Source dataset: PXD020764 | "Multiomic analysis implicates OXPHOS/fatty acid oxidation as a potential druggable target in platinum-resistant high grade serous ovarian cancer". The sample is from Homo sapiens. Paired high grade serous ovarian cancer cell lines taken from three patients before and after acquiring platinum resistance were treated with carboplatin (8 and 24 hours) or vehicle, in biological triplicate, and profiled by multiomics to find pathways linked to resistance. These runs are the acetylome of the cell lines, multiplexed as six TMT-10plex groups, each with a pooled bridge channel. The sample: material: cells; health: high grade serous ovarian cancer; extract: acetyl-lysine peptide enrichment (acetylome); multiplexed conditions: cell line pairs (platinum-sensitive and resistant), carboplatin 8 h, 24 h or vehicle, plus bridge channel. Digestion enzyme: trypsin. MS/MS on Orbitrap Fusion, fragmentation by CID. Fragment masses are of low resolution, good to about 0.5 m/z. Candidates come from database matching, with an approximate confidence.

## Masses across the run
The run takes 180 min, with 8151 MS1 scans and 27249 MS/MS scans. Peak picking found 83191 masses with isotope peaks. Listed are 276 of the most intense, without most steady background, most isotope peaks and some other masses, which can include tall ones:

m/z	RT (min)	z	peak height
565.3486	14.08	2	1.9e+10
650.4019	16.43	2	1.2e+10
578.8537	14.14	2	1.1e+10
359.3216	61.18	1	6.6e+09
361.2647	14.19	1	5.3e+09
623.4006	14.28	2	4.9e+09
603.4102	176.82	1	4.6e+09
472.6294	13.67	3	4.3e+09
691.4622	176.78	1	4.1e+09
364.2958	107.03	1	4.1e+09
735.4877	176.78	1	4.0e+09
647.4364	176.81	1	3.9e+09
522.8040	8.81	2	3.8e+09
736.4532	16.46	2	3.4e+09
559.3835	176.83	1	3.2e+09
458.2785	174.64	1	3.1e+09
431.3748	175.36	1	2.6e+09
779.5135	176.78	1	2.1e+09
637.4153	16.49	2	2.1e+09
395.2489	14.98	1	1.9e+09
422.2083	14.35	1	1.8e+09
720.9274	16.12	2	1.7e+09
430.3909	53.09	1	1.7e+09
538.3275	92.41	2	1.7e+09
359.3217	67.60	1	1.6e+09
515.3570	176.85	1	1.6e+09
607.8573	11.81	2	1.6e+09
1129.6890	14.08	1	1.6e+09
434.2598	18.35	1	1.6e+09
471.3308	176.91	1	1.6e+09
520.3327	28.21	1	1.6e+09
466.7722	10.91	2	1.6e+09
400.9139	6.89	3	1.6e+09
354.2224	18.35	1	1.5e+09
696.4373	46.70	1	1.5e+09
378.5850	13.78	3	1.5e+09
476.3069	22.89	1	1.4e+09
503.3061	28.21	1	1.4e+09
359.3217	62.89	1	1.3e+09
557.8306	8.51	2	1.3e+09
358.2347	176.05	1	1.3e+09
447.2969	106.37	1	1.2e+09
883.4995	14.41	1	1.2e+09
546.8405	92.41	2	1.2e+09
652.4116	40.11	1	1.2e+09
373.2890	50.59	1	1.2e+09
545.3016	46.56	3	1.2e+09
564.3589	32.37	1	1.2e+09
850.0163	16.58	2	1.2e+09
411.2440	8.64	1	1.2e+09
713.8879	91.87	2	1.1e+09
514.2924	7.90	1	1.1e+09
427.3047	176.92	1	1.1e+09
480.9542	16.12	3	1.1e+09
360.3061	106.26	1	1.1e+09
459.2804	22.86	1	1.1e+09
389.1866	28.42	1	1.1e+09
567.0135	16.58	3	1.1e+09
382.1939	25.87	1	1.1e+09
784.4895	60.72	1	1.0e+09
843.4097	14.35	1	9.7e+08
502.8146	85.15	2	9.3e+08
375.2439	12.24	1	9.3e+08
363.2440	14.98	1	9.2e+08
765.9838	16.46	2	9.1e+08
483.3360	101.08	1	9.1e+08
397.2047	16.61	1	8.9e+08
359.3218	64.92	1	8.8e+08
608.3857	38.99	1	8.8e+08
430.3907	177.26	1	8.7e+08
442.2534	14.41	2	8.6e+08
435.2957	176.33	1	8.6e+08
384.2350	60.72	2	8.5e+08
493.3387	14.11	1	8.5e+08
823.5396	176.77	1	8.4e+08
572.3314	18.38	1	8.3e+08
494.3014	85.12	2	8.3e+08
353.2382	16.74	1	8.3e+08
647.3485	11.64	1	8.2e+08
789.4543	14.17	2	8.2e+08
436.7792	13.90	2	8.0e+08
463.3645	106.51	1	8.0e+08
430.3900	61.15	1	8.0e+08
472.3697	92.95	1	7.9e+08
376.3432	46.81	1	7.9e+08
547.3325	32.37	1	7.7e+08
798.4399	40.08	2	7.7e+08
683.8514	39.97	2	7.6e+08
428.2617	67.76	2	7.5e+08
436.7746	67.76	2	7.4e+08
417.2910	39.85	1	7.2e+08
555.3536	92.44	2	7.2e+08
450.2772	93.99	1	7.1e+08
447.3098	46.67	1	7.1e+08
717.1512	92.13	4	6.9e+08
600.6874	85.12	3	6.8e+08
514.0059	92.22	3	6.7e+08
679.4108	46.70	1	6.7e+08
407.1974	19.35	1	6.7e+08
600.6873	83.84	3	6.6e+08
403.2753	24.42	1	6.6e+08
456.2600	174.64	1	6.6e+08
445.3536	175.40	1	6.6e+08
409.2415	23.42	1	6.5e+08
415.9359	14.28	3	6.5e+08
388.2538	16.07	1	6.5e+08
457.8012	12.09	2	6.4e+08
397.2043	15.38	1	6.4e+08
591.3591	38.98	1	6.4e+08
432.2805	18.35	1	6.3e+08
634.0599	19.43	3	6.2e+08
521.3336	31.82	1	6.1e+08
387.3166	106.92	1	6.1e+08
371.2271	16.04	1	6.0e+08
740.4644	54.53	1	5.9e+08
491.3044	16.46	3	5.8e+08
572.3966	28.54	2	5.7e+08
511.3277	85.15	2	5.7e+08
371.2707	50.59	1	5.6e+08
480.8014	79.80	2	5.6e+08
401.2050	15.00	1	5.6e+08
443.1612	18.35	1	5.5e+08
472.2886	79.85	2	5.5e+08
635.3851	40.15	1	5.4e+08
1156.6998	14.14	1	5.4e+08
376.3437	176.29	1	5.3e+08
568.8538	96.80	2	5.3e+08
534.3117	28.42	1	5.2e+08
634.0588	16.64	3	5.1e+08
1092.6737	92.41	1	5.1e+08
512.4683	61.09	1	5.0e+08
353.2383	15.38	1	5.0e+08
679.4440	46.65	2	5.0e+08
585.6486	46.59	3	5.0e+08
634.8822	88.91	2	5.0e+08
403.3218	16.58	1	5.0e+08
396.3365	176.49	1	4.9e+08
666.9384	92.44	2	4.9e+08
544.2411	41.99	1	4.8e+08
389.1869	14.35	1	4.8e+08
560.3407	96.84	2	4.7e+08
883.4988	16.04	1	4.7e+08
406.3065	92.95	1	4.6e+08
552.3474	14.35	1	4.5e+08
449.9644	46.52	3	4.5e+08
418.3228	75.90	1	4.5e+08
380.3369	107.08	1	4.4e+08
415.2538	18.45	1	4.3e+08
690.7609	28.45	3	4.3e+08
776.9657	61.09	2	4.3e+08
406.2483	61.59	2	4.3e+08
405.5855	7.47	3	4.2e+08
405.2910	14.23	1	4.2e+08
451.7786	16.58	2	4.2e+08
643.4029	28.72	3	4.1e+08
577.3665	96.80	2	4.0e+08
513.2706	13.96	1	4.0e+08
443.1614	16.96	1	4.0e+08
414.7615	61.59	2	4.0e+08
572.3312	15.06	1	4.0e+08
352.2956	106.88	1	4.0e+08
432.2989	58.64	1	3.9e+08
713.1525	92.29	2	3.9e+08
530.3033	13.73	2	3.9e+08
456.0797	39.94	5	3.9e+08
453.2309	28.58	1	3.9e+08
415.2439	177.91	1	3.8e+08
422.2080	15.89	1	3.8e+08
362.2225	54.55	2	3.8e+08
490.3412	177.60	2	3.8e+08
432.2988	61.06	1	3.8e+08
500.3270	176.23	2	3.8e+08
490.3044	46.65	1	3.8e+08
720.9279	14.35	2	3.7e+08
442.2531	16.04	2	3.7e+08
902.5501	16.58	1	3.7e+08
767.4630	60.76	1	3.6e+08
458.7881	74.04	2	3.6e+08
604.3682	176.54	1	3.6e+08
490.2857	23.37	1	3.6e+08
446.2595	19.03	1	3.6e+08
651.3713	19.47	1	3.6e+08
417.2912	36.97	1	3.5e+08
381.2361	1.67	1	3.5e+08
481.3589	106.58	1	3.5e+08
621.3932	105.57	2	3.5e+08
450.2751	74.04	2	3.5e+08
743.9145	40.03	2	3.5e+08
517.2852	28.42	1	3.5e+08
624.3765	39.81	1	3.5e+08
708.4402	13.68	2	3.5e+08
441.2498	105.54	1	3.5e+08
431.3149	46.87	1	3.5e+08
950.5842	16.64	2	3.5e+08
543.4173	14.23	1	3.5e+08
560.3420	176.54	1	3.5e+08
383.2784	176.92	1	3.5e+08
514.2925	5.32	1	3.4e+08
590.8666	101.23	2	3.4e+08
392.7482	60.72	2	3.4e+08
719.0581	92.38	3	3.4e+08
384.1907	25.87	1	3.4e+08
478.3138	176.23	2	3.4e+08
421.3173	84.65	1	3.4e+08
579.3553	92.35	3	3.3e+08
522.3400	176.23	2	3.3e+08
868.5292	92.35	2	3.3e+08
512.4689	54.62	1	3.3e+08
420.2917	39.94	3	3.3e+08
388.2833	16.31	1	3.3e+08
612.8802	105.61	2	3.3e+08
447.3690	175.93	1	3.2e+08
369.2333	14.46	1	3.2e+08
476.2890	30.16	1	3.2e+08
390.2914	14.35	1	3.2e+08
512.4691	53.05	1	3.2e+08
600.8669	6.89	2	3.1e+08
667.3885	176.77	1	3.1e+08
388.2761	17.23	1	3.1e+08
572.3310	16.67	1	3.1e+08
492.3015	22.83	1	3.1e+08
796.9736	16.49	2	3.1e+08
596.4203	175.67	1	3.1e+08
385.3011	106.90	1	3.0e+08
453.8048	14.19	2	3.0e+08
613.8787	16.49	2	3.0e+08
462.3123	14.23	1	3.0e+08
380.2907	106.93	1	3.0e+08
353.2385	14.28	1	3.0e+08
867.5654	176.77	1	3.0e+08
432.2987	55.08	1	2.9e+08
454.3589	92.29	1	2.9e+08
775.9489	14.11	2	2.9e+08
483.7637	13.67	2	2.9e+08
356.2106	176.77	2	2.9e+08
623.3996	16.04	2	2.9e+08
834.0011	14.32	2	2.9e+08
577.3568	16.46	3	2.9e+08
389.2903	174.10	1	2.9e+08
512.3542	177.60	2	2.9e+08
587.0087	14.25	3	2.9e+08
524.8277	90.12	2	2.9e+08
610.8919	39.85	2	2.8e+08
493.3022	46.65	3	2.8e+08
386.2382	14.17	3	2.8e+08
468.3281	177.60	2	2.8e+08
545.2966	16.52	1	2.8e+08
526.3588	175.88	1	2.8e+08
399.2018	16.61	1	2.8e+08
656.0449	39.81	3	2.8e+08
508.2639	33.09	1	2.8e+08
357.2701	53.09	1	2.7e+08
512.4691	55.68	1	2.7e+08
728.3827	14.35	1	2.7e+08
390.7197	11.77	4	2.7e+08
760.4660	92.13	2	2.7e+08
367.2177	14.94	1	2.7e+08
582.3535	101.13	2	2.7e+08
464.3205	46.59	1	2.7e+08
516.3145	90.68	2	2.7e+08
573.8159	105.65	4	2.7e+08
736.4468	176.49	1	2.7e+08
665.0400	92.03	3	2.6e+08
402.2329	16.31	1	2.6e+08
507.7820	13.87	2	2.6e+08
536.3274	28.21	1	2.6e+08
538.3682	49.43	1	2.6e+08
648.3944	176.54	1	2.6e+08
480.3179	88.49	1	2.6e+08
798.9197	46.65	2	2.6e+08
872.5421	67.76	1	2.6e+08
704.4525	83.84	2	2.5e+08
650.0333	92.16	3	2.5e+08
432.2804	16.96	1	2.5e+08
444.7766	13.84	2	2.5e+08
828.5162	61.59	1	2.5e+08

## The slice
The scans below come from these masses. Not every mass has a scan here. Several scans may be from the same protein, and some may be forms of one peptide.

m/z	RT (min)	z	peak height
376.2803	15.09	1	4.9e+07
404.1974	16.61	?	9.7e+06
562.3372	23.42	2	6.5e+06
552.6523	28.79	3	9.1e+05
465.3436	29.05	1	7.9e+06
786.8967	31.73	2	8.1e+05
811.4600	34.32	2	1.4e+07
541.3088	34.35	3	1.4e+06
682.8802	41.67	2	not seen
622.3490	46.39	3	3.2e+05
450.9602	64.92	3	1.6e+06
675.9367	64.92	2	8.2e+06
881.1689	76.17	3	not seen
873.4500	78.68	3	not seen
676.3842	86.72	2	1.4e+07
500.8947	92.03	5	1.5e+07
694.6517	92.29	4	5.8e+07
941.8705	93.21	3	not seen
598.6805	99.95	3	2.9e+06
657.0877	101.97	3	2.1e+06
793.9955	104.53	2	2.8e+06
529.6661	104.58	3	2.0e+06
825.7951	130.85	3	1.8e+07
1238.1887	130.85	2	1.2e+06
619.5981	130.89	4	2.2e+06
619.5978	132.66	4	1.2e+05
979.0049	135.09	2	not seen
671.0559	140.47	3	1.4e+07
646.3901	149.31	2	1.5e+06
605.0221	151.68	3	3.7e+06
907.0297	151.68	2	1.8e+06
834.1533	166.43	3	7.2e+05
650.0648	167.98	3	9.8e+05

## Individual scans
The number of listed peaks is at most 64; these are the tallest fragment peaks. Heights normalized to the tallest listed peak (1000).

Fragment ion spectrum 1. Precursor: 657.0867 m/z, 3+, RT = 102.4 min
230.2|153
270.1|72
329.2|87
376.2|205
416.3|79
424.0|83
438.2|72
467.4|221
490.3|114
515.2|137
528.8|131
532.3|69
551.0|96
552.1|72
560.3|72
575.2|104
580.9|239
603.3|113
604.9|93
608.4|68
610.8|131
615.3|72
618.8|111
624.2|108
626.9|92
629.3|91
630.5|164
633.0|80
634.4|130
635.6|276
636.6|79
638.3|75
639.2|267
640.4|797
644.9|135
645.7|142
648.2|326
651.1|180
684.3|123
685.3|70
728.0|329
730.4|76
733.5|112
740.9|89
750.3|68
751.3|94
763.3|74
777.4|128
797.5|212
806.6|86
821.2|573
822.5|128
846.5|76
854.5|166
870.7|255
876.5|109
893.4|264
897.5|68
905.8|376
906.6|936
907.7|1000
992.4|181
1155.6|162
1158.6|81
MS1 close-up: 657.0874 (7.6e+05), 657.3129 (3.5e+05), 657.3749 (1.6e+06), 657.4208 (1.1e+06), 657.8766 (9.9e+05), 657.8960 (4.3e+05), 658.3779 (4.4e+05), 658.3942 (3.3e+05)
Labelled peaks: 329.2 -> b1, 376.2 -> y1, 416.3 -> b2, 424.0 -> y3²⁺, 467.4 -> y4²⁺, 515.2 -> b3, 580.9 -> y7²⁺, 618.8 -> b10²⁺, 634.4 -> a4, 651.1 -> precursor-H2O³⁺, 728.0 -> y9²⁺, 733.5 -> y2, 777.4 -> y10²⁺, 797.5 -> b11²⁺, 821.2 -> y11²⁺, 846.5 -> y3
Best hit: (tmt)-VSVFFGGLSIK(tmt)K(tmt) (prob. 0.99)
Source protein: ATP-dependent RNA helicase DDX39A (DDX39A, O00148)

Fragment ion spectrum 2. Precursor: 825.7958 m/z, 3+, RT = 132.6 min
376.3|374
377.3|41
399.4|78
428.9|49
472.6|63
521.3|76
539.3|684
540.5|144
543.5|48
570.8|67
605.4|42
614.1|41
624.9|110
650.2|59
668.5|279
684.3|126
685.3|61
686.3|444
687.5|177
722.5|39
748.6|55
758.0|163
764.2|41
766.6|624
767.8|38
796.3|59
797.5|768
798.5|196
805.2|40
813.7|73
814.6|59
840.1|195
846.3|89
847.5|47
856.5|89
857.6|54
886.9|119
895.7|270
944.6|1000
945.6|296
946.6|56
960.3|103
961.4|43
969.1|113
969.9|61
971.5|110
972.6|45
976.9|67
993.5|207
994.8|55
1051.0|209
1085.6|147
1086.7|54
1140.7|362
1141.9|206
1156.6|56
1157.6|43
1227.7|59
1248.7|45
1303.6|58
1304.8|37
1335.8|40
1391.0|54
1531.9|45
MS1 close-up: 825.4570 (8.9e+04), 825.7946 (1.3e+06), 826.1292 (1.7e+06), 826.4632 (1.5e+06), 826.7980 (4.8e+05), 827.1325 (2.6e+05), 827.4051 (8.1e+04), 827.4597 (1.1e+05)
Labelled peaks: 376.3 -> y1, 377.3 -> y1+i, 428.9 -> y4²⁺, 539.3 -> y2, 540.5 -> y2+i, 570.8 -> b8²⁺, 605.4 -> b9-H2O²⁺, 624.9 -> y7²⁺, 668.5 -> y8²⁺, 684.3 -> b4, 685.3 -> b4+i, 686.3 -> y3, 687.5 -> y3+i, 766.6 -> y10²⁺, 797.5 -> b5, 798.5 -> b5+i, 840.1 -> y11²⁺, 856.5 -> y4, 857.6 -> y4+i, 886.9 -> b13-NH3²⁺ or b13-H2O²⁺, 895.7 -> b13²⁺, 944.6 -> b6, 945.6 -> b6+i, 969.1 -> b14²⁺, 971.5 -> y5, 972.6 -> y5+i, 1051.0 -> b15²⁺, 1085.6 -> y6, 1086.7 -> y6+i, 1140.7 -> b8, 1141.9 -> b8+i, 1227.7 -> b9, 1248.7 -> y7, 1531.9 -> y10
Best hit: (tmt)-LNQVIFPVSYNDK(ac)FYK(tmt) (prob. 0.99)
Source protein: N-alpha-acetyltransferase 50 (NAA50, Q9GZZ1)

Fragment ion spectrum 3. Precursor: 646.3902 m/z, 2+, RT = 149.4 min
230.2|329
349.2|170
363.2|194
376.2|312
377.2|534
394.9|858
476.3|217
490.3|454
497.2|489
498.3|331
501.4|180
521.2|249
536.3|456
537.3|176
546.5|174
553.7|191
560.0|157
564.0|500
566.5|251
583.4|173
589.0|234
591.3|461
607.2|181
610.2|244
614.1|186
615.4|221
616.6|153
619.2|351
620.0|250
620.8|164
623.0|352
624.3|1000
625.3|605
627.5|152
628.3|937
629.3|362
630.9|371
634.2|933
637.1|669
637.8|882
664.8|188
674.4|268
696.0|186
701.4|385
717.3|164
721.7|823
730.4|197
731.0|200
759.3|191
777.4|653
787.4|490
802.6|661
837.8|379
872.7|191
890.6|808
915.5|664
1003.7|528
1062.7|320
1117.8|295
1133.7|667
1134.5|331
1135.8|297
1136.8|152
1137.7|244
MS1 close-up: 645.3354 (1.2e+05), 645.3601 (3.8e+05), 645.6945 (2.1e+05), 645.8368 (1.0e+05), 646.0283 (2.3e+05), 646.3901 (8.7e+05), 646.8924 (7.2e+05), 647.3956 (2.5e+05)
Labelled peaks: 349.2 -> a1, 377.2 -> b1, 490.3 -> b2, 591.3 -> b3, 637.1 -> precursor-H2O²⁺, 701.4 -> y5, 759.3 -> b4-H2O, 777.4 -> b4, 890.6 -> b5, 915.5 -> y7, 1003.7 -> b6, 1117.8 -> b7
Best hit: (tmt)-FLTWILNR (prob. 0.99)
Source protein: Asparagine--tRNA ligase, cytoplasmic (NARS1, O43776)

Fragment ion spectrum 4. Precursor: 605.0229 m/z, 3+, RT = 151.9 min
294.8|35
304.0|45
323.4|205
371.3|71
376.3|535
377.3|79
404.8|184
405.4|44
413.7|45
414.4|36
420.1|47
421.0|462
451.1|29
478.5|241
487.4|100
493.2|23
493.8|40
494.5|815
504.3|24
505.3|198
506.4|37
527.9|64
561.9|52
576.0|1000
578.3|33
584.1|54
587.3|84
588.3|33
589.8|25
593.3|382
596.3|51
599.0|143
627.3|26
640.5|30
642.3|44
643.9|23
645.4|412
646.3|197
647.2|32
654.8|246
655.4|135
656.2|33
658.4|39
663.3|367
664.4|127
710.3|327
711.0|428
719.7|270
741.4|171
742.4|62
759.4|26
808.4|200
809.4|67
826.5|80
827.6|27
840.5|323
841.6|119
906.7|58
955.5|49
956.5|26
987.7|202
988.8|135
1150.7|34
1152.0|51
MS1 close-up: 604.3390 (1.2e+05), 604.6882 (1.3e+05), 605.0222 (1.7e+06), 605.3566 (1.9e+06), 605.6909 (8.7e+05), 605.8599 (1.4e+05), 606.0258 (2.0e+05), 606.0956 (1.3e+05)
Labelled peaks: 376.3 -> y1, 377.3 -> y1+i, 413.7 -> y5²⁺, 421.0 -> b6²⁺, 478.5 -> y6-H2O²⁺, 487.4 -> y6²⁺, 494.5 -> b7²⁺, 505.3 -> y2, 506.4 -> y2+i, 576.0 -> b8²⁺, 599.0 -> precursor-H2O³⁺, 645.4 -> y4-H2O, 646.3 -> y4-H2O+i, 654.8 -> b10²⁺, 663.3 -> y4, 664.4 -> y4+i, 710.3 -> b11-H2O²⁺, 719.7 -> b11²⁺, 741.4 -> b5, 742.4 -> b5+i, 808.4 -> y5-H2O, 826.5 -> y5, 827.6 -> y5+i, 840.5 -> b6, 841.6 -> b6+i, 955.5 -> y6-H2O, 987.7 -> b7, 988.8 -> b7+i, 1150.7 -> b8
Best hit: (tmt)-DLLAVVFYGTEK(tmt) (prob. 0.99)
Source protein: X-ray repair cross-complementing protein 6 (XRCC6, P12956)

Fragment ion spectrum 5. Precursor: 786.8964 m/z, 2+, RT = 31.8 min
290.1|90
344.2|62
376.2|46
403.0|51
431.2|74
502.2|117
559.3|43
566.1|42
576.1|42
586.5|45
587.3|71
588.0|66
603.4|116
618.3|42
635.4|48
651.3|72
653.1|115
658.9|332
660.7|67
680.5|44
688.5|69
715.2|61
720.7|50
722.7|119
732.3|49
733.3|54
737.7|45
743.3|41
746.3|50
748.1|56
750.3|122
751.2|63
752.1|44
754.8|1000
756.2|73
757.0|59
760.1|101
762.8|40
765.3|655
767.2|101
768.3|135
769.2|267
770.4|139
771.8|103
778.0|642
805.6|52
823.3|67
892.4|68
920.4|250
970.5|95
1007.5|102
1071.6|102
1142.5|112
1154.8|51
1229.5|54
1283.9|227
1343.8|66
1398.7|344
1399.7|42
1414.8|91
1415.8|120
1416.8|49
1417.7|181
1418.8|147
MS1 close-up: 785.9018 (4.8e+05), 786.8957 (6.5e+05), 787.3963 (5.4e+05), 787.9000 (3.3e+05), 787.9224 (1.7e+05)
Labelled peaks: 290.1 -> y2, 344.2 -> b1, 431.2 -> b2, 502.2 -> b3, 566.1 -> y4, 586.5 -> b4-NH3, 603.4 -> b4, 635.4 -> y5-H2O, 653.1 -> y5, 732.3 -> b5-H2O, 733.3 -> b5-NH3, 750.3 -> b5, 751.2 -> b5+i, 778.0 -> precursor-H2O²⁺, 823.3 -> y6, 920.4 -> b6, 970.5 -> y7, 1007.5 -> b7, 1071.6 -> y8, 1142.5 -> y9, 1229.5 -> y10, 1398.7 -> b10, 1399.7 -> b10+i
Best hit: (tmt)-NSATFK(ac)SFEDR (prob. 0.99)
Source protein: Tumor protein D54 (TPD52L2, O43399)

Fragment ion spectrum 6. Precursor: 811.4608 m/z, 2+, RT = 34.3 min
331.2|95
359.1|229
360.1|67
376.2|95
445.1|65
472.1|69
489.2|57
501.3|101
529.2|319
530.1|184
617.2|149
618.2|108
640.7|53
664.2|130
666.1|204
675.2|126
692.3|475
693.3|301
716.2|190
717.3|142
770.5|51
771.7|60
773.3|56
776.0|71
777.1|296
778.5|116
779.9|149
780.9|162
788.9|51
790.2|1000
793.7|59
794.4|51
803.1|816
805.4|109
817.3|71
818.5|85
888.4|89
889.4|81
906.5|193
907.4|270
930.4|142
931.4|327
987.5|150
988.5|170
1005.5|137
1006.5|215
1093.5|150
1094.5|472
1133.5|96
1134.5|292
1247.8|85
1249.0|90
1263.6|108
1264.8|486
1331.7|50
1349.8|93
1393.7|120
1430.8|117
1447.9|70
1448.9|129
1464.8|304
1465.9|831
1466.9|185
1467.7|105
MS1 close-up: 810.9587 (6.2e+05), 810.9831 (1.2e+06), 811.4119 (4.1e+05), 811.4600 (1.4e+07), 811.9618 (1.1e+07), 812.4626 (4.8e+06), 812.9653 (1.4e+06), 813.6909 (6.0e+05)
Labelled peaks: 331.2 -> a1, 359.1 -> b1, 360.1 -> b1+i, 472.1 -> y4-NH3, 489.2 -> y4, 501.3 -> a2, 529.2 -> b2, 617.2 -> y5, 692.3 -> b3, 716.2 -> y6, 805.4 -> b4, 817.3 -> y7, 888.4 -> b5-H2O, 906.5 -> b5, 930.4 -> y8, 987.5 -> b6-H2O, 988.5 -> b6-NH3, 1005.5 -> b6, 1093.5 -> y9, 1133.5 -> b7, 1247.8 -> b8, 1263.6 -> y10, 1331.7 -> b9-NH3, 1447.9 -> b10
Best hit: (tmt)-EK(ac)YLTVQNTVR (prob. 0.99)
Source protein: Acyl-coenzyme A thioesterase 9, mitochondrial (ACOT9, Q9Y305)

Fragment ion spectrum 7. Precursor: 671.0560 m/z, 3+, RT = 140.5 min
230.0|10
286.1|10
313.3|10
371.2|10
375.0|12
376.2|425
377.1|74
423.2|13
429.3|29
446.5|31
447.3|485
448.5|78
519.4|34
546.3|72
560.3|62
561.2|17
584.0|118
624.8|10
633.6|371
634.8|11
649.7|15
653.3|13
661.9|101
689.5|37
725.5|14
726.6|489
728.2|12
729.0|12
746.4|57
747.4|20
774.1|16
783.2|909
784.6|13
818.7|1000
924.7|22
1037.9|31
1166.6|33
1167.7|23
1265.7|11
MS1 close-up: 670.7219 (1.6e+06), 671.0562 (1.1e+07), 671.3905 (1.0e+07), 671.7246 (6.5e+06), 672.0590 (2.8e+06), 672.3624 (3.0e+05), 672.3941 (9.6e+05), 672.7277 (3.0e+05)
Labelled peaks: 376.2 -> y1, 429.3 -> y2-H2O, 447.3 -> y2, 448.5 -> y2+i, 519.4 -> b6²⁺, 560.3 -> y3, 561.2 -> y3+i, 584.0 -> b7²⁺, 633.6 -> b8²⁺, 661.9 -> b9²⁺, 689.5 -> y4, 726.6 -> b10²⁺, 746.4 -> y5, 747.4 -> y5+i, 783.2 -> b11²⁺, 818.7 -> b12²⁺, 924.7 -> b5, 1166.6 -> b7, 1167.7 -> b7+i, 1265.7 -> b8
Best hit: (tmt)-FYK(ac)DVLEVGELAK(tmt) (prob. 0.99)
Source protein: N-alpha-acetyltransferase 50 (NAA50, Q9GZZ1)

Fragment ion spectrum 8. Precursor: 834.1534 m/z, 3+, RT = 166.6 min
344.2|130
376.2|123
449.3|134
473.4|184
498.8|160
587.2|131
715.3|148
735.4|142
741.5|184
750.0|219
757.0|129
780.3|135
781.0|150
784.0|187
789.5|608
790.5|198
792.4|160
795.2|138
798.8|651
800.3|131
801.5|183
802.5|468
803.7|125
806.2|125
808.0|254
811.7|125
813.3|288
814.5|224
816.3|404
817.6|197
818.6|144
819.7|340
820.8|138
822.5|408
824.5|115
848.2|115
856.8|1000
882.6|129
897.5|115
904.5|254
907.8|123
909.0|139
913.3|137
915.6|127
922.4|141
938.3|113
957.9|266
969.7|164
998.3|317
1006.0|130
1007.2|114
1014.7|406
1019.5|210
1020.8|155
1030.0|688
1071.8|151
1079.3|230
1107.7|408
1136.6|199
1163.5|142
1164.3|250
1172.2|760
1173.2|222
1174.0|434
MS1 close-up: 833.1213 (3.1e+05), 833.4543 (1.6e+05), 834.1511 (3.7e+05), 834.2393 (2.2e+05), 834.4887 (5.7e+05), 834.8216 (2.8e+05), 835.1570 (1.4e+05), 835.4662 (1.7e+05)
Labelled peaks: 344.2 -> b1, 741.5 -> b13²⁺, 789.5 -> y7, 790.5 -> y7+i, 798.8 -> b14²⁺, 856.8 -> b15²⁺, 897.5 -> b8-H2O, 904.5 -> y8, 913.3 -> b16²⁺ or y17-H2O²⁺, 915.6 -> b8, 922.4 -> y17²⁺, 969.7 -> b17²⁺, 998.3 -> b18²⁺, 1014.7 -> b9, 1019.5 -> y9, 1030.0 -> y20²⁺, 1071.8 -> b19²⁺, 1079.3 -> y21²⁺
Best hit: (tmt)-NVGSAGVTVVIVRDDLLGFALR (prob. 0.99)
Source protein: Phosphoserine aminotransferase (PSAT1, Q9Y617)

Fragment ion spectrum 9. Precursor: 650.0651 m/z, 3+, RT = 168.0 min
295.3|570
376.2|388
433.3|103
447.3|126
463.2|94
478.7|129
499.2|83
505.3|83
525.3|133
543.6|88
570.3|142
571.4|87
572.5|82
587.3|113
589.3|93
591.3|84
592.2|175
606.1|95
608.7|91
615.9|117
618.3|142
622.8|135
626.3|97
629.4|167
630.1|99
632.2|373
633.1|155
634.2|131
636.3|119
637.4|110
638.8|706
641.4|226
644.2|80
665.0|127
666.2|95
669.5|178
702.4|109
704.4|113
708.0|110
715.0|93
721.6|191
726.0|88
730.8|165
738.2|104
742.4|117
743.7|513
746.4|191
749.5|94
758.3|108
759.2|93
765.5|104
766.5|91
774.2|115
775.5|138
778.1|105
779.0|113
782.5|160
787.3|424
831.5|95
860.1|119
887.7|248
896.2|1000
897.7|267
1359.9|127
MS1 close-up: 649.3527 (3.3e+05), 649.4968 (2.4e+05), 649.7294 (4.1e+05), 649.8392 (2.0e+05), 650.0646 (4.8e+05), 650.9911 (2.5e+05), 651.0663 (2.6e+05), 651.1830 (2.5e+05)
Labelled peaks: 295.3 -> y3²⁺, 499.2 -> b3, 570.3 -> b4, 589.3 -> y3, 622.8 -> b9²⁺, 644.2 -> precursor-H2O³⁺, 669.5 -> b5, 704.4 -> y4, 782.5 -> b6, 831.5 -> y12²⁺, 887.7 -> b12²⁺, 1359.9 -> b10
Best hit: (tmt)-GLVAVLLYWDGK(tmt)R (prob. 0.98)
Source protein: Nuclear pore complex protein Nup205 (NUP205, Q92621)

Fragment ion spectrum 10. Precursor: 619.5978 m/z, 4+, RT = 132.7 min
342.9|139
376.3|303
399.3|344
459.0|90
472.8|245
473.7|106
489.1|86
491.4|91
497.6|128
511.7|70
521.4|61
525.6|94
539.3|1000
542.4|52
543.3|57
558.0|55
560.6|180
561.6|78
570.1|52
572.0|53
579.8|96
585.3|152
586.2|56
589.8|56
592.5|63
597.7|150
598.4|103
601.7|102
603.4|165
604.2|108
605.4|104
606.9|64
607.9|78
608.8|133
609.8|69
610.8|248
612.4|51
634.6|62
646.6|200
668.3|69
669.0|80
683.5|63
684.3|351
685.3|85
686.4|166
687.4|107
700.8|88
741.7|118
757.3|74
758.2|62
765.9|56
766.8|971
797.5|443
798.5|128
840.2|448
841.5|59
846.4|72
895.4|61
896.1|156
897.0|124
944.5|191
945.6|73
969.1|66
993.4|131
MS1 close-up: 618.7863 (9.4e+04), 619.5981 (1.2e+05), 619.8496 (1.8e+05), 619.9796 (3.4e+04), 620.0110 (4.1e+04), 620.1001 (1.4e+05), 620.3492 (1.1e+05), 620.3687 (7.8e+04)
The same neutral mass as scan 2, in a different charge state and at about the same time. Recurring here: that scan's b6, b13²⁺, b14²⁺, y1, y2, y3, y10²⁺ and y11²⁺.
Labelled peaks: 376.3 -> y1, 399.3 -> b5²⁺, 539.3 -> y2, 543.3 -> y6²⁺, 560.6 -> y11³⁺, 585.3 -> b3, 586.2 -> b3+i, 684.3 -> b4, 685.3 -> b4+i, 686.4 -> y3, 766.8 -> y10²⁺, 797.5 -> b5, 798.5 -> b5+i, 840.2 -> y11²⁺, 895.4 -> b13²⁺, 944.5 -> b6, 945.6 -> b6+i, 969.1 -> b14²⁺
Best hit: (tmt)-LNQVIFPVSYNDK(ac)FYK(tmt) (prob. 0.99)
Source protein: N-alpha-acetyltransferase 50 (NAA50, Q9GZZ1)

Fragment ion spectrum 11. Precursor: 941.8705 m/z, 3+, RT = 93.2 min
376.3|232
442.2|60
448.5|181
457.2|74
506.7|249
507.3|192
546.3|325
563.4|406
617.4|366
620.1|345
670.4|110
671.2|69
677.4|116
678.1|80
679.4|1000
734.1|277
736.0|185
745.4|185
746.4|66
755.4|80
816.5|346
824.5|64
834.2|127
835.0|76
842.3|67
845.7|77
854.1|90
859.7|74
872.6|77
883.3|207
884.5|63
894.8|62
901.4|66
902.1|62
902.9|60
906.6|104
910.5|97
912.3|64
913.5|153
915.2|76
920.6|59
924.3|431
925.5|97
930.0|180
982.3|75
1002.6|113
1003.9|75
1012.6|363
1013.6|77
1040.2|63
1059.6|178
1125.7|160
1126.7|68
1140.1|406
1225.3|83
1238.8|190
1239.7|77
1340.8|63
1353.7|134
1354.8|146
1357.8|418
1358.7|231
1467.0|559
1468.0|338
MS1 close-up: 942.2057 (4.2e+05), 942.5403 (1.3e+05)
Labelled peaks: 376.3 -> y1, 442.2 -> b2, 546.3 -> y2, 563.4 -> b10²⁺, 617.4 -> y3, 620.1 -> b11²⁺, 677.4 -> b12²⁺, 679.4 -> y11²⁺, 734.1 -> b13²⁺, 736.0 -> y12²⁺, 745.4 -> y4, 746.4 -> y4+i, 755.4 -> b6, 816.5 -> y5, 824.5 -> b7-H2O, 883.3 -> b16²⁺, 906.6 -> y15²⁺, 913.5 -> b8, 1002.6 -> y7, 1012.6 -> b9, 1013.6 -> b9+i, 1040.2 -> b20²⁺, 1059.6 -> y8, 1125.7 -> b10, 1126.7 -> b10+i, 1140.1 -> b22²⁺, 1238.8 -> b11, 1239.7 -> b11+i, 1340.8 -> y11-NH3, 1353.7 -> b12, 1357.8 -> y11, 1358.7 -> y11+i, 1467.0 -> b13, 1468.0 -> b13+i
Best hit: (tmt)-LVGQGASAVLLDLPNSGGEAQAK(ac)K(tmt) (prob. 0.99)
Source protein: 3-hydroxyacyl-CoA dehydrogenase type-2 (HSD17B10, Q99714)

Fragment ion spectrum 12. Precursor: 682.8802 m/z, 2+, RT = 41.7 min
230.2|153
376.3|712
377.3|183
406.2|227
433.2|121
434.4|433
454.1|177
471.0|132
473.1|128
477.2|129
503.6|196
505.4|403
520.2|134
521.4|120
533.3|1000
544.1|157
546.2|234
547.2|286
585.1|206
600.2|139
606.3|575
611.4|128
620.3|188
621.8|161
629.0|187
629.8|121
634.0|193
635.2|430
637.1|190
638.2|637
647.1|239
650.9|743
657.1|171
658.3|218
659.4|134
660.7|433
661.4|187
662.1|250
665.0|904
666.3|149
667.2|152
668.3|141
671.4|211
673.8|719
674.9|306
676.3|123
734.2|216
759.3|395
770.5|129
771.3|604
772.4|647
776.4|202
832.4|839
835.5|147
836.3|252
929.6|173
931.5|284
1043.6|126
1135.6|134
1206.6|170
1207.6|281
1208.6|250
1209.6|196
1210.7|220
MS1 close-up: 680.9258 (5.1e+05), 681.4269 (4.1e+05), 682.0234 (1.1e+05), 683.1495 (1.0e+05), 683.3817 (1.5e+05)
Labelled peaks: 406.2 -> a2, 434.4 -> b2, 505.4 -> a3, 533.3 -> b3, 606.3 -> y4, 673.8 -> precursor-H2O²⁺, 759.3 -> b5, 832.4 -> y6, 929.6 -> b6, 931.5 -> y7, 1043.6 -> b7
Best hit: (tmt)-GFVPEK(ac)NFR (prob. 0.98)
Source protein: Thyroid hormone receptor-associated protein 3 (THRAP3, Q9Y2W1)

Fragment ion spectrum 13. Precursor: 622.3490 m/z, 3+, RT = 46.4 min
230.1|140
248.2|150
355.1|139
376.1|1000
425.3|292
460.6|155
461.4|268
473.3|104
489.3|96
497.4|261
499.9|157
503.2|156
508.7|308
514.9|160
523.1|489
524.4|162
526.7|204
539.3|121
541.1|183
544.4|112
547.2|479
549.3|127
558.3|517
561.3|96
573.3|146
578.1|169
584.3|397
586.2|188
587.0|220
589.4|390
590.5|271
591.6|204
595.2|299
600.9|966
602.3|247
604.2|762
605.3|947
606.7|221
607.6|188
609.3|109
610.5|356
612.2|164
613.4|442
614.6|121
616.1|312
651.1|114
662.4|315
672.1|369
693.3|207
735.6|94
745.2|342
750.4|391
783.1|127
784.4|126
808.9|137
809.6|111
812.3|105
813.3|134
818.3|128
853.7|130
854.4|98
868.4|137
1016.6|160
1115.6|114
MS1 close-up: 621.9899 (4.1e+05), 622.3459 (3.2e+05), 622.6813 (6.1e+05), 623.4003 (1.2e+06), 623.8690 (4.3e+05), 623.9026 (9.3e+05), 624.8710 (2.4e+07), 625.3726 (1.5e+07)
Labelled peaks: 376.1 -> y1, 425.3 -> y5²⁺, 489.3 -> y6²⁺, 499.9 -> b7-H2O²⁺, 508.7 -> b7²⁺, 523.1 -> y2, 549.3 -> b8-H2O²⁺, 558.3 -> b8²⁺, 561.3 -> b3, 587.0 -> b9²⁺, 602.3 -> y8²⁺, 662.4 -> b4, 672.1 -> b10²⁺, 693.3 -> y3, 745.2 -> b11²⁺, 750.4 -> y4, 1016.6 -> b7, 1115.6 -> b8
Best hit: (tmt)-IM(ox)ATPEQVGK(ac)M(ox)K(tmt) (prob. 0.99)
Source protein: X-ray repair cross-complementing protein 6 (XRCC6, P12956)

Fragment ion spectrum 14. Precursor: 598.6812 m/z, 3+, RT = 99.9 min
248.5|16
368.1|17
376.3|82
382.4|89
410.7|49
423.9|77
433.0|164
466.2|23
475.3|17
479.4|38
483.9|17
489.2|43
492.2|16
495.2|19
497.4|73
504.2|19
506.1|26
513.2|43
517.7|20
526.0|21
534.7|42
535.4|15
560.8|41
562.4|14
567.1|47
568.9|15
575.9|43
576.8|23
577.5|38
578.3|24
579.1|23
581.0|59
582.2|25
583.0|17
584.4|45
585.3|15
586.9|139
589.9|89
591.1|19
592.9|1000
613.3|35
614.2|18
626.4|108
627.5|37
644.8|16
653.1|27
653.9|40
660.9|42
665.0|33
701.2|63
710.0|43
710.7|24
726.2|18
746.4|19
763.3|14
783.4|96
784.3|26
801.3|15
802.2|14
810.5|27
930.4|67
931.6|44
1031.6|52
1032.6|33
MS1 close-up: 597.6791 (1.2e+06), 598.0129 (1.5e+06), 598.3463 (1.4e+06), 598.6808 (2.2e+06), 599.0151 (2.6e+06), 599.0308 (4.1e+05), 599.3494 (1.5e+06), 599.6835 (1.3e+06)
Labelled peaks: 382.4 -> b5²⁺, 433.0 -> b6²⁺, 466.2 -> y3, 513.2 -> b3, 534.7 -> b8²⁺, 592.9 -> precursor-H2O³⁺, 613.3 -> y4, 614.2 -> y4+i, 626.4 -> b4, 627.5 -> b4+i, 665.0 -> b10²⁺, 783.4 -> y6, 784.3 -> y6+i, 810.5 -> b12²⁺, 930.4 -> y7, 931.6 -> y7+i, 1031.6 -> y8, 1032.6 -> y8+i
Best hit: (tmt)-LVALHTFGLFYQR (prob. 0.99)
Source protein: Serine protease FAM111B (FAM111B, Q6SJ93)

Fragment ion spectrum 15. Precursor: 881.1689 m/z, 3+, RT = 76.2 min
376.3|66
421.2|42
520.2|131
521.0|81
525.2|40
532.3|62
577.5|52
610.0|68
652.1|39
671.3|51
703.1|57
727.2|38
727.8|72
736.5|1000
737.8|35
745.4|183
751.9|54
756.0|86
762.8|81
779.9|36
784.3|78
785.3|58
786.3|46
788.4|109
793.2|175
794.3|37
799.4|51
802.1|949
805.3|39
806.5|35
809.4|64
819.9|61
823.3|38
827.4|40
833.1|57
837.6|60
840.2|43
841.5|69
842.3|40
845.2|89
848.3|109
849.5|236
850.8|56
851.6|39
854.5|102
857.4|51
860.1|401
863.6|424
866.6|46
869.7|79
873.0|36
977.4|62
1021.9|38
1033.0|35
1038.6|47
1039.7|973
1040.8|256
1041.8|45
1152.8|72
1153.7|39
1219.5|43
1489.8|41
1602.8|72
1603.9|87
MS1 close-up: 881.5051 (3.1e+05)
Labelled peaks: 520.2 -> y8²⁺, 532.3 -> y3, 610.0 -> b12²⁺, 736.5 -> b14-H2O²⁺, 745.4 -> b14²⁺, 793.2 -> b15-H2O²⁺, 802.1 -> b15²⁺, 860.1 -> y15-H2O²⁺, 1039.7 -> y8, 1040.8 -> y8+i, 1152.8 -> y9, 1153.7 -> y9+i, 1489.8 -> b14, 1602.8 -> b15, 1603.9 -> b15+i
Best hit: (tmt)-SSGNAATSGNAATK(ac)IPTPIVGVK(tmt) (prob. 0.90)
Source protein: Poly(A) polymerase alpha (PAPOLA, P51003)

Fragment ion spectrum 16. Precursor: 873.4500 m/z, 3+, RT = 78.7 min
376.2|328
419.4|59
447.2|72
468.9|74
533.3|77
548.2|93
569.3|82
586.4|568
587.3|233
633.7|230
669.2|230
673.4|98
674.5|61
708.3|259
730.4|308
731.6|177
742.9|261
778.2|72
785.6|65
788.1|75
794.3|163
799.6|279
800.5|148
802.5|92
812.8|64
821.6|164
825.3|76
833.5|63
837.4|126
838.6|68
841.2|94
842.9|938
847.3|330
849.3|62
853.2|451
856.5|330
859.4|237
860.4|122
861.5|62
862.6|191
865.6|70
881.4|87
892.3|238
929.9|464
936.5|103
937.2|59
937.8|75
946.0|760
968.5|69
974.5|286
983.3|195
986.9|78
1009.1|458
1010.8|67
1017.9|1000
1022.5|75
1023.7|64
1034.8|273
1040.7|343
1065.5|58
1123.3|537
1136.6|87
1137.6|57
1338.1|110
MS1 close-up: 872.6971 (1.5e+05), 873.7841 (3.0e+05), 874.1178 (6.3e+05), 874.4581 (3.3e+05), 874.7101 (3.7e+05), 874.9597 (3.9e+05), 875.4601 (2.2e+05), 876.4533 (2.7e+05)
Labelled peaks: -
Best hit: not identified

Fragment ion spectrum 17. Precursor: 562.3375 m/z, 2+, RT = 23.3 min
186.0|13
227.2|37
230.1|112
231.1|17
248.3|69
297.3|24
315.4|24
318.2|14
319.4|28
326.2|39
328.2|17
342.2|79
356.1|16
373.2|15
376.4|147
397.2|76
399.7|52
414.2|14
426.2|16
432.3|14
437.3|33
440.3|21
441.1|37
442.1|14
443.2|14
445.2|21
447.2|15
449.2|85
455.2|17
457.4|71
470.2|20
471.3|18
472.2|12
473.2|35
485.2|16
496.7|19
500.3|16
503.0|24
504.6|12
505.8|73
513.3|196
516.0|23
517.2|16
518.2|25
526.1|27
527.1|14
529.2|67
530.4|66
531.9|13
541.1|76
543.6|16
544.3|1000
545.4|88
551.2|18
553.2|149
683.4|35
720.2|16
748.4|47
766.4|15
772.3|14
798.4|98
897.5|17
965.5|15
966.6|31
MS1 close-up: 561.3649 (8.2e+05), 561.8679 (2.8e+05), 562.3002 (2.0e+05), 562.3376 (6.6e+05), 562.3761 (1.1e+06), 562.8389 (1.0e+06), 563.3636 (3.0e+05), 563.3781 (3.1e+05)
Labelled peaks: 227.2 -> b2, 326.2 -> b3, 376.4 -> y1, 399.7 -> y4²⁺, 441.1 -> b4, 442.1 -> b4+i, 449.2 -> y5²⁺, 505.8 -> y6²⁺, 513.3 -> y2, 553.2 -> precursor-H2O²⁺, 683.4 -> y3, 748.4 -> b6, 798.4 -> y4
Best hit: (ac)-ALVDK(ac)HK(tmt) (prob. 0.99)
Source protein: C-terminal-binding protein 2 (CTBP2, P56545)

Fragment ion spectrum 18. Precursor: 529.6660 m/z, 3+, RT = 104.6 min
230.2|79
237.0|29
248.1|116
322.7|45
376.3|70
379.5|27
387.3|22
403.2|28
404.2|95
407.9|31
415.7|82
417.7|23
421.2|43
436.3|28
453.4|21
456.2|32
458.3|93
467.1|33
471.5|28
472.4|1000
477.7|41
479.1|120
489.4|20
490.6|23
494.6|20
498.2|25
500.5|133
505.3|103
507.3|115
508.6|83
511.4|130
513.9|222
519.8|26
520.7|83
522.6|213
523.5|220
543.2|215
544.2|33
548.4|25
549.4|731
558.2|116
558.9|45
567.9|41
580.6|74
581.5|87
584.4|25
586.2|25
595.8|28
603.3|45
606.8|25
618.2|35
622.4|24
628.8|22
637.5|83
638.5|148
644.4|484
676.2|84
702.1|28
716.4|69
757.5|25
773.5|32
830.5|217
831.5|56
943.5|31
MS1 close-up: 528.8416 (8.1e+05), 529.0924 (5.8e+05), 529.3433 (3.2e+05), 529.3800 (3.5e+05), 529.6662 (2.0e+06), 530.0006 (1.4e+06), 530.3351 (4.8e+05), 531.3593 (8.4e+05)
Labelled peaks: 322.7 -> y6²⁺, 407.9 -> y8²⁺, 415.7 -> b6²⁺, 436.3 -> y9²⁺, 456.2 -> b2, 472.4 -> y4 or b7²⁺, 513.9 -> b8-H2O²⁺, 522.6 -> b8²⁺, 543.2 -> y5, 544.2 -> y5+i, 549.4 -> b9-H2O²⁺, 558.2 -> b9²⁺, 603.3 -> b3, 644.4 -> y6, 716.4 -> b4, 757.5 -> y7, 773.5 -> b5, 830.5 -> b6, 831.5 -> b6+i, 943.5 -> b7
Best hit: (tmt)-ILFIGGITAPTVR (prob. 0.99)
Source protein: Phosphatidylserine synthase 1 (PTDSS1, P48651)

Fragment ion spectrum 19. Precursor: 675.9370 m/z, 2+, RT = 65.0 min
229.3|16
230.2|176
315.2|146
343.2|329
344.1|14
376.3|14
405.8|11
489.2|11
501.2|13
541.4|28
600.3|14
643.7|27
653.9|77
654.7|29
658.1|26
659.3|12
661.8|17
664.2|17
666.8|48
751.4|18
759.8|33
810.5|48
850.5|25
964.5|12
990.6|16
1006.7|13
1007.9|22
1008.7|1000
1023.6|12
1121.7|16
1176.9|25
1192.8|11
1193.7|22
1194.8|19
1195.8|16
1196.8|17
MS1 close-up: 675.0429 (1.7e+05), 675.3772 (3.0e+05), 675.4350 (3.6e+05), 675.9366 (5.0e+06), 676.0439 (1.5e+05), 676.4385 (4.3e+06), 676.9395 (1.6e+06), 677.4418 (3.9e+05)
Labelled peaks: 315.2 -> a1, 343.2 -> b1, 541.4 -> b3, 666.8 -> precursor-H2O²⁺, 751.4 -> b5, 810.5 -> y7, 850.5 -> b6, 1008.7 -> y9, 1176.9 -> b9
Best hit: (tmt)-IPTPIVGVK(ac)R (prob. 0.99)
Source protein: Poly(A) polymerase alpha (PAPOLA, P51003)

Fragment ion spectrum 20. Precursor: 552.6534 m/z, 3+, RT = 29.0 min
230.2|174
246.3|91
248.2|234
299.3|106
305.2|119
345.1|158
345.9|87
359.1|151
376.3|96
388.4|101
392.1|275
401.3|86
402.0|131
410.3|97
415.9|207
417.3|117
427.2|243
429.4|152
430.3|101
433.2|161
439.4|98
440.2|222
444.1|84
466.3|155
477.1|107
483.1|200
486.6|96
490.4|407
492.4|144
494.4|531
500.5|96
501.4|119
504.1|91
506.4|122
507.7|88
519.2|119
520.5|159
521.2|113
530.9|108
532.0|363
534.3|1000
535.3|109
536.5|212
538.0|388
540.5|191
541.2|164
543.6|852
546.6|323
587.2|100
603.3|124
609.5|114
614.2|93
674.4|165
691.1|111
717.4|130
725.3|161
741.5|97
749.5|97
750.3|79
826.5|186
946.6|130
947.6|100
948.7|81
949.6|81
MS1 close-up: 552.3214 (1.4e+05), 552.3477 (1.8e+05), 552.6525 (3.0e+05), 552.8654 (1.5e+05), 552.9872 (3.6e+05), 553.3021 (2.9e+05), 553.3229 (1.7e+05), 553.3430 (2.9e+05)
Labelled peaks: 415.9 -> b5²⁺, 429.4 -> a2, 439.4 -> y3 or b2-H2O, 466.3 -> b6²⁺, 540.5 -> y4, 546.6 -> precursor-H2O³⁺, 609.5 -> b9²⁺, 691.1 -> b10²⁺, 717.4 -> b4, 725.3 -> y6, 741.5 -> b11²⁺, 826.5 -> y7
Best hit: (tmt)-RAFIITGQTYTR (prob. 0.99)
Source protein: Adenylosuccinate lyase (ADSL, P30566)

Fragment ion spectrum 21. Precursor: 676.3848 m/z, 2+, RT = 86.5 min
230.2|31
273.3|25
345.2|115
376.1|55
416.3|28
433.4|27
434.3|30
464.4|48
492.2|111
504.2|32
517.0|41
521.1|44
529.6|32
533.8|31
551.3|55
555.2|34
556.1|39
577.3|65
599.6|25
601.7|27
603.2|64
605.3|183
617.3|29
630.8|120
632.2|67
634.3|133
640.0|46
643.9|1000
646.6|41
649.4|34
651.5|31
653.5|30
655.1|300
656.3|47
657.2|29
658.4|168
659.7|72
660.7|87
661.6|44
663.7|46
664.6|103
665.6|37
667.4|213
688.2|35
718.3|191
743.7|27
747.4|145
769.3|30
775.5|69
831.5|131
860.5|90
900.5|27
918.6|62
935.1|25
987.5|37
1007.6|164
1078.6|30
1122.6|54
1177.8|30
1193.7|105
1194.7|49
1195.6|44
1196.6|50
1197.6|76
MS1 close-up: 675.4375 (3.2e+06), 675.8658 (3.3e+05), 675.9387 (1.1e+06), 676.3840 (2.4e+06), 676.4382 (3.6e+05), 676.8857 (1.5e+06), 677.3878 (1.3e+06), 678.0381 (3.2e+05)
Labelled peaks: 345.2 -> b1, 434.3 -> y3, 464.4 -> a2, 492.2 -> b2, 521.1 -> y4, 577.3 -> a3, 605.3 -> b3, 617.3 -> y5-NH3, 634.3 -> y5, 667.4 -> precursor-H2O²⁺, 718.3 -> b4, 747.4 -> y6, 831.5 -> b5, 860.5 -> y7, 900.5 -> b6-H2O, 918.6 -> b6, 1007.6 -> y8, 1078.6 -> b7, 1177.8 -> b8
Best hit: (tmt)-DFIILSC(cam)VR (prob. 0.99)
Source protein: Regulator of nonsense transcripts 1 (UPF1, Q92900)

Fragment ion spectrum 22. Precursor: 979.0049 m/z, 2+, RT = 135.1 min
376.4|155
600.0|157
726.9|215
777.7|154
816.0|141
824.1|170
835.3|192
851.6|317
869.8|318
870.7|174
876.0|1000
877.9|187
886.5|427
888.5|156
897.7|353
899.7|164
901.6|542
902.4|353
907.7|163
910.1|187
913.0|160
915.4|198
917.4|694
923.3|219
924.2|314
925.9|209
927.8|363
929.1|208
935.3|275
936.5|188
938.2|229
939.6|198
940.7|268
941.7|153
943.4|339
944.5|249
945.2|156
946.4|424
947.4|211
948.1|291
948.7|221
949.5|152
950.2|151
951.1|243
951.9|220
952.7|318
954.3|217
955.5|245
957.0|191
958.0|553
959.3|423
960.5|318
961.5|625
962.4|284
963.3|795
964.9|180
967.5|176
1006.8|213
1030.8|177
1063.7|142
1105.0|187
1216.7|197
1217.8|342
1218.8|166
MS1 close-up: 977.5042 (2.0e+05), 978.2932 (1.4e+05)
Labelled peaks: -
Best hit: no peptide assigned

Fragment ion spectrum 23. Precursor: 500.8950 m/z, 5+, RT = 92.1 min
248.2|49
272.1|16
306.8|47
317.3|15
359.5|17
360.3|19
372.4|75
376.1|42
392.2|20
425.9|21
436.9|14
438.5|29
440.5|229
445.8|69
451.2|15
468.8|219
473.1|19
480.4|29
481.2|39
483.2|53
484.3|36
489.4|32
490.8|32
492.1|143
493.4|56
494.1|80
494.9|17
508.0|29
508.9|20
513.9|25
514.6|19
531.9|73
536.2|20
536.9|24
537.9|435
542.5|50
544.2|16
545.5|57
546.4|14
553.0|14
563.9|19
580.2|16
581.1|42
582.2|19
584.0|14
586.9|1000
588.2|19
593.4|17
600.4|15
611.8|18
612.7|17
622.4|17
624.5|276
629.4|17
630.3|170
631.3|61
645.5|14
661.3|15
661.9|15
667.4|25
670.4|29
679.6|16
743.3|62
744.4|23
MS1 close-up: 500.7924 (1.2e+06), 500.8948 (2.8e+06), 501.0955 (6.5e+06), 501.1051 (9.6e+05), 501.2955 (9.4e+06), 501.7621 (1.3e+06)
Labelled peaks: 376.1 -> y1, 483.2 -> b3-H2O, 537.9 -> y12³⁺, 586.9 -> y13³⁺, 624.5 -> y14³⁺ or b15-H2O³⁺, 630.3 -> b4, 631.3 -> b4+i, 743.3 -> b5, 744.4 -> b5+i
Best hit: (tmt)-SPSELFAQHIVTIVHHVK(tmt) (prob. 0.99)
Source protein: Thyroid hormone receptor-associated protein 3 (THRAP3, Q9Y2W1)

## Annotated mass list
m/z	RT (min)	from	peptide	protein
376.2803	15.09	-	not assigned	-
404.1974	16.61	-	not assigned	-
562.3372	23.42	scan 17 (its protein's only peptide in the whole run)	(ac)-ALVDK(ac)HK(tmt)	CTBP2 (rests on one peptide)
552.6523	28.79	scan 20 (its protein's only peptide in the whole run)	(tmt)-RAFIITGQTYTR	ADSL (rests on one peptide)
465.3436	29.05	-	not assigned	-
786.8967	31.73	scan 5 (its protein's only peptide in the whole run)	(tmt)-NSATFK(ac)SFEDR	TPD52L2 (rests on one peptide)
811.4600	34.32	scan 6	(tmt)-EK(ac)YLTVQNTVR	ACOT9
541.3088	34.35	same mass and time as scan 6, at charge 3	(tmt)-EK(ac)YLTVQNTVR	ACOT9
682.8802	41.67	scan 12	(tmt)-GFVPEK(ac)NFR	THRAP3
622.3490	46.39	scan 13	(tmt)-IM(ox)ATPEQVGK(ac)M(ox)K(tmt)	XRCC6
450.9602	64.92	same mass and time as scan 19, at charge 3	(tmt)-IPTPIVGVK(ac)R	PAPOLA
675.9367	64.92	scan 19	(tmt)-IPTPIVGVK(ac)R	PAPOLA
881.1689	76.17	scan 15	(tmt)-SSGNAATSGNAATK(ac)IPTPIVGVK(tmt)	PAPOLA
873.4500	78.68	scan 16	not assigned	-
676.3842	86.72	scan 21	(tmt)-DFIILSC(cam)VR	UPF1
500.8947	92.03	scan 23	(tmt)-SPSELFAQHIVTIVHHVK(tmt)	THRAP3
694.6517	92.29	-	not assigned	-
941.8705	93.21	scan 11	(tmt)-LVGQGASAVLLDLPNSGGEAQAK(ac)K(tmt)	HSD17B10
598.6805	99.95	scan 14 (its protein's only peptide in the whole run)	(tmt)-LVALHTFGLFYQR	FAM111B (rests on one peptide)
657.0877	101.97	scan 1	(tmt)-VSVFFGGLSIK(tmt)K(tmt)	DDX39A
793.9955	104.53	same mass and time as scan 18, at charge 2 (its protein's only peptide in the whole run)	(tmt)-ILFIGGITAPTVR	PTDSS1 (rests on one peptide)
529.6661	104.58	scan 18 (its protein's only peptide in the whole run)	(tmt)-ILFIGGITAPTVR	PTDSS1 (rests on one peptide)
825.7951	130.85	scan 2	(tmt)-LNQVIFPVSYNDK(ac)FYK(tmt)	NAA50
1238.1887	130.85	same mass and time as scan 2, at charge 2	(tmt)-LNQVIFPVSYNDK(ac)FYK(tmt)	NAA50
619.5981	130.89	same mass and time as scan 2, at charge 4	(tmt)-LNQVIFPVSYNDK(ac)FYK(tmt)	NAA50
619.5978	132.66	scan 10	(tmt)-LNQVIFPVSYNDK(ac)FYK(tmt)	NAA50
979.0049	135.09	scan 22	not assigned	-
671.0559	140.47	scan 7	(tmt)-FYK(ac)DVLEVGELAK(tmt)	NAA50
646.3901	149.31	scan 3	(tmt)-FLTWILNR	NARS1
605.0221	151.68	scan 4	(tmt)-DLLAVVFYGTEK(tmt)	XRCC6
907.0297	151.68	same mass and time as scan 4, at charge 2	(tmt)-DLLAVVFYGTEK(tmt)	XRCC6
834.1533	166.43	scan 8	(tmt)-NVGSAGVTVVIVRDDLLGFALR	PSAT1
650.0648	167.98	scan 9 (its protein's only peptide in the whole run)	(tmt)-GLVAVLLYWDGK(tmt)R	NUP205 (rests on one peptide)

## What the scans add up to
- Scans 2, 7 and 10: 2 peptides of N-alpha-acetyltransferase 50 (NAA50, Q9GZZ1). These scans cover residues 22-47 of its 169 residues.
- Scans 4 and 13: 2 peptides of X-ray repair cross-complementing protein 6 (XRCC6, P12956). These scans cover residues 81-92 and 452-463 of its 609 residues.
- Scans 12 and 23: 2 peptides of Thyroid hormone receptor-associated protein 3 (THRAP3, Q9Y2W1). These scans cover residues 514-522 and 622-639 of its 955 residues.
- Scans 15 and 19: 2 peptides of Poly(A) polymerase alpha (PAPOLA, P51003). These scans cover residues 628-651 of its 745 residues.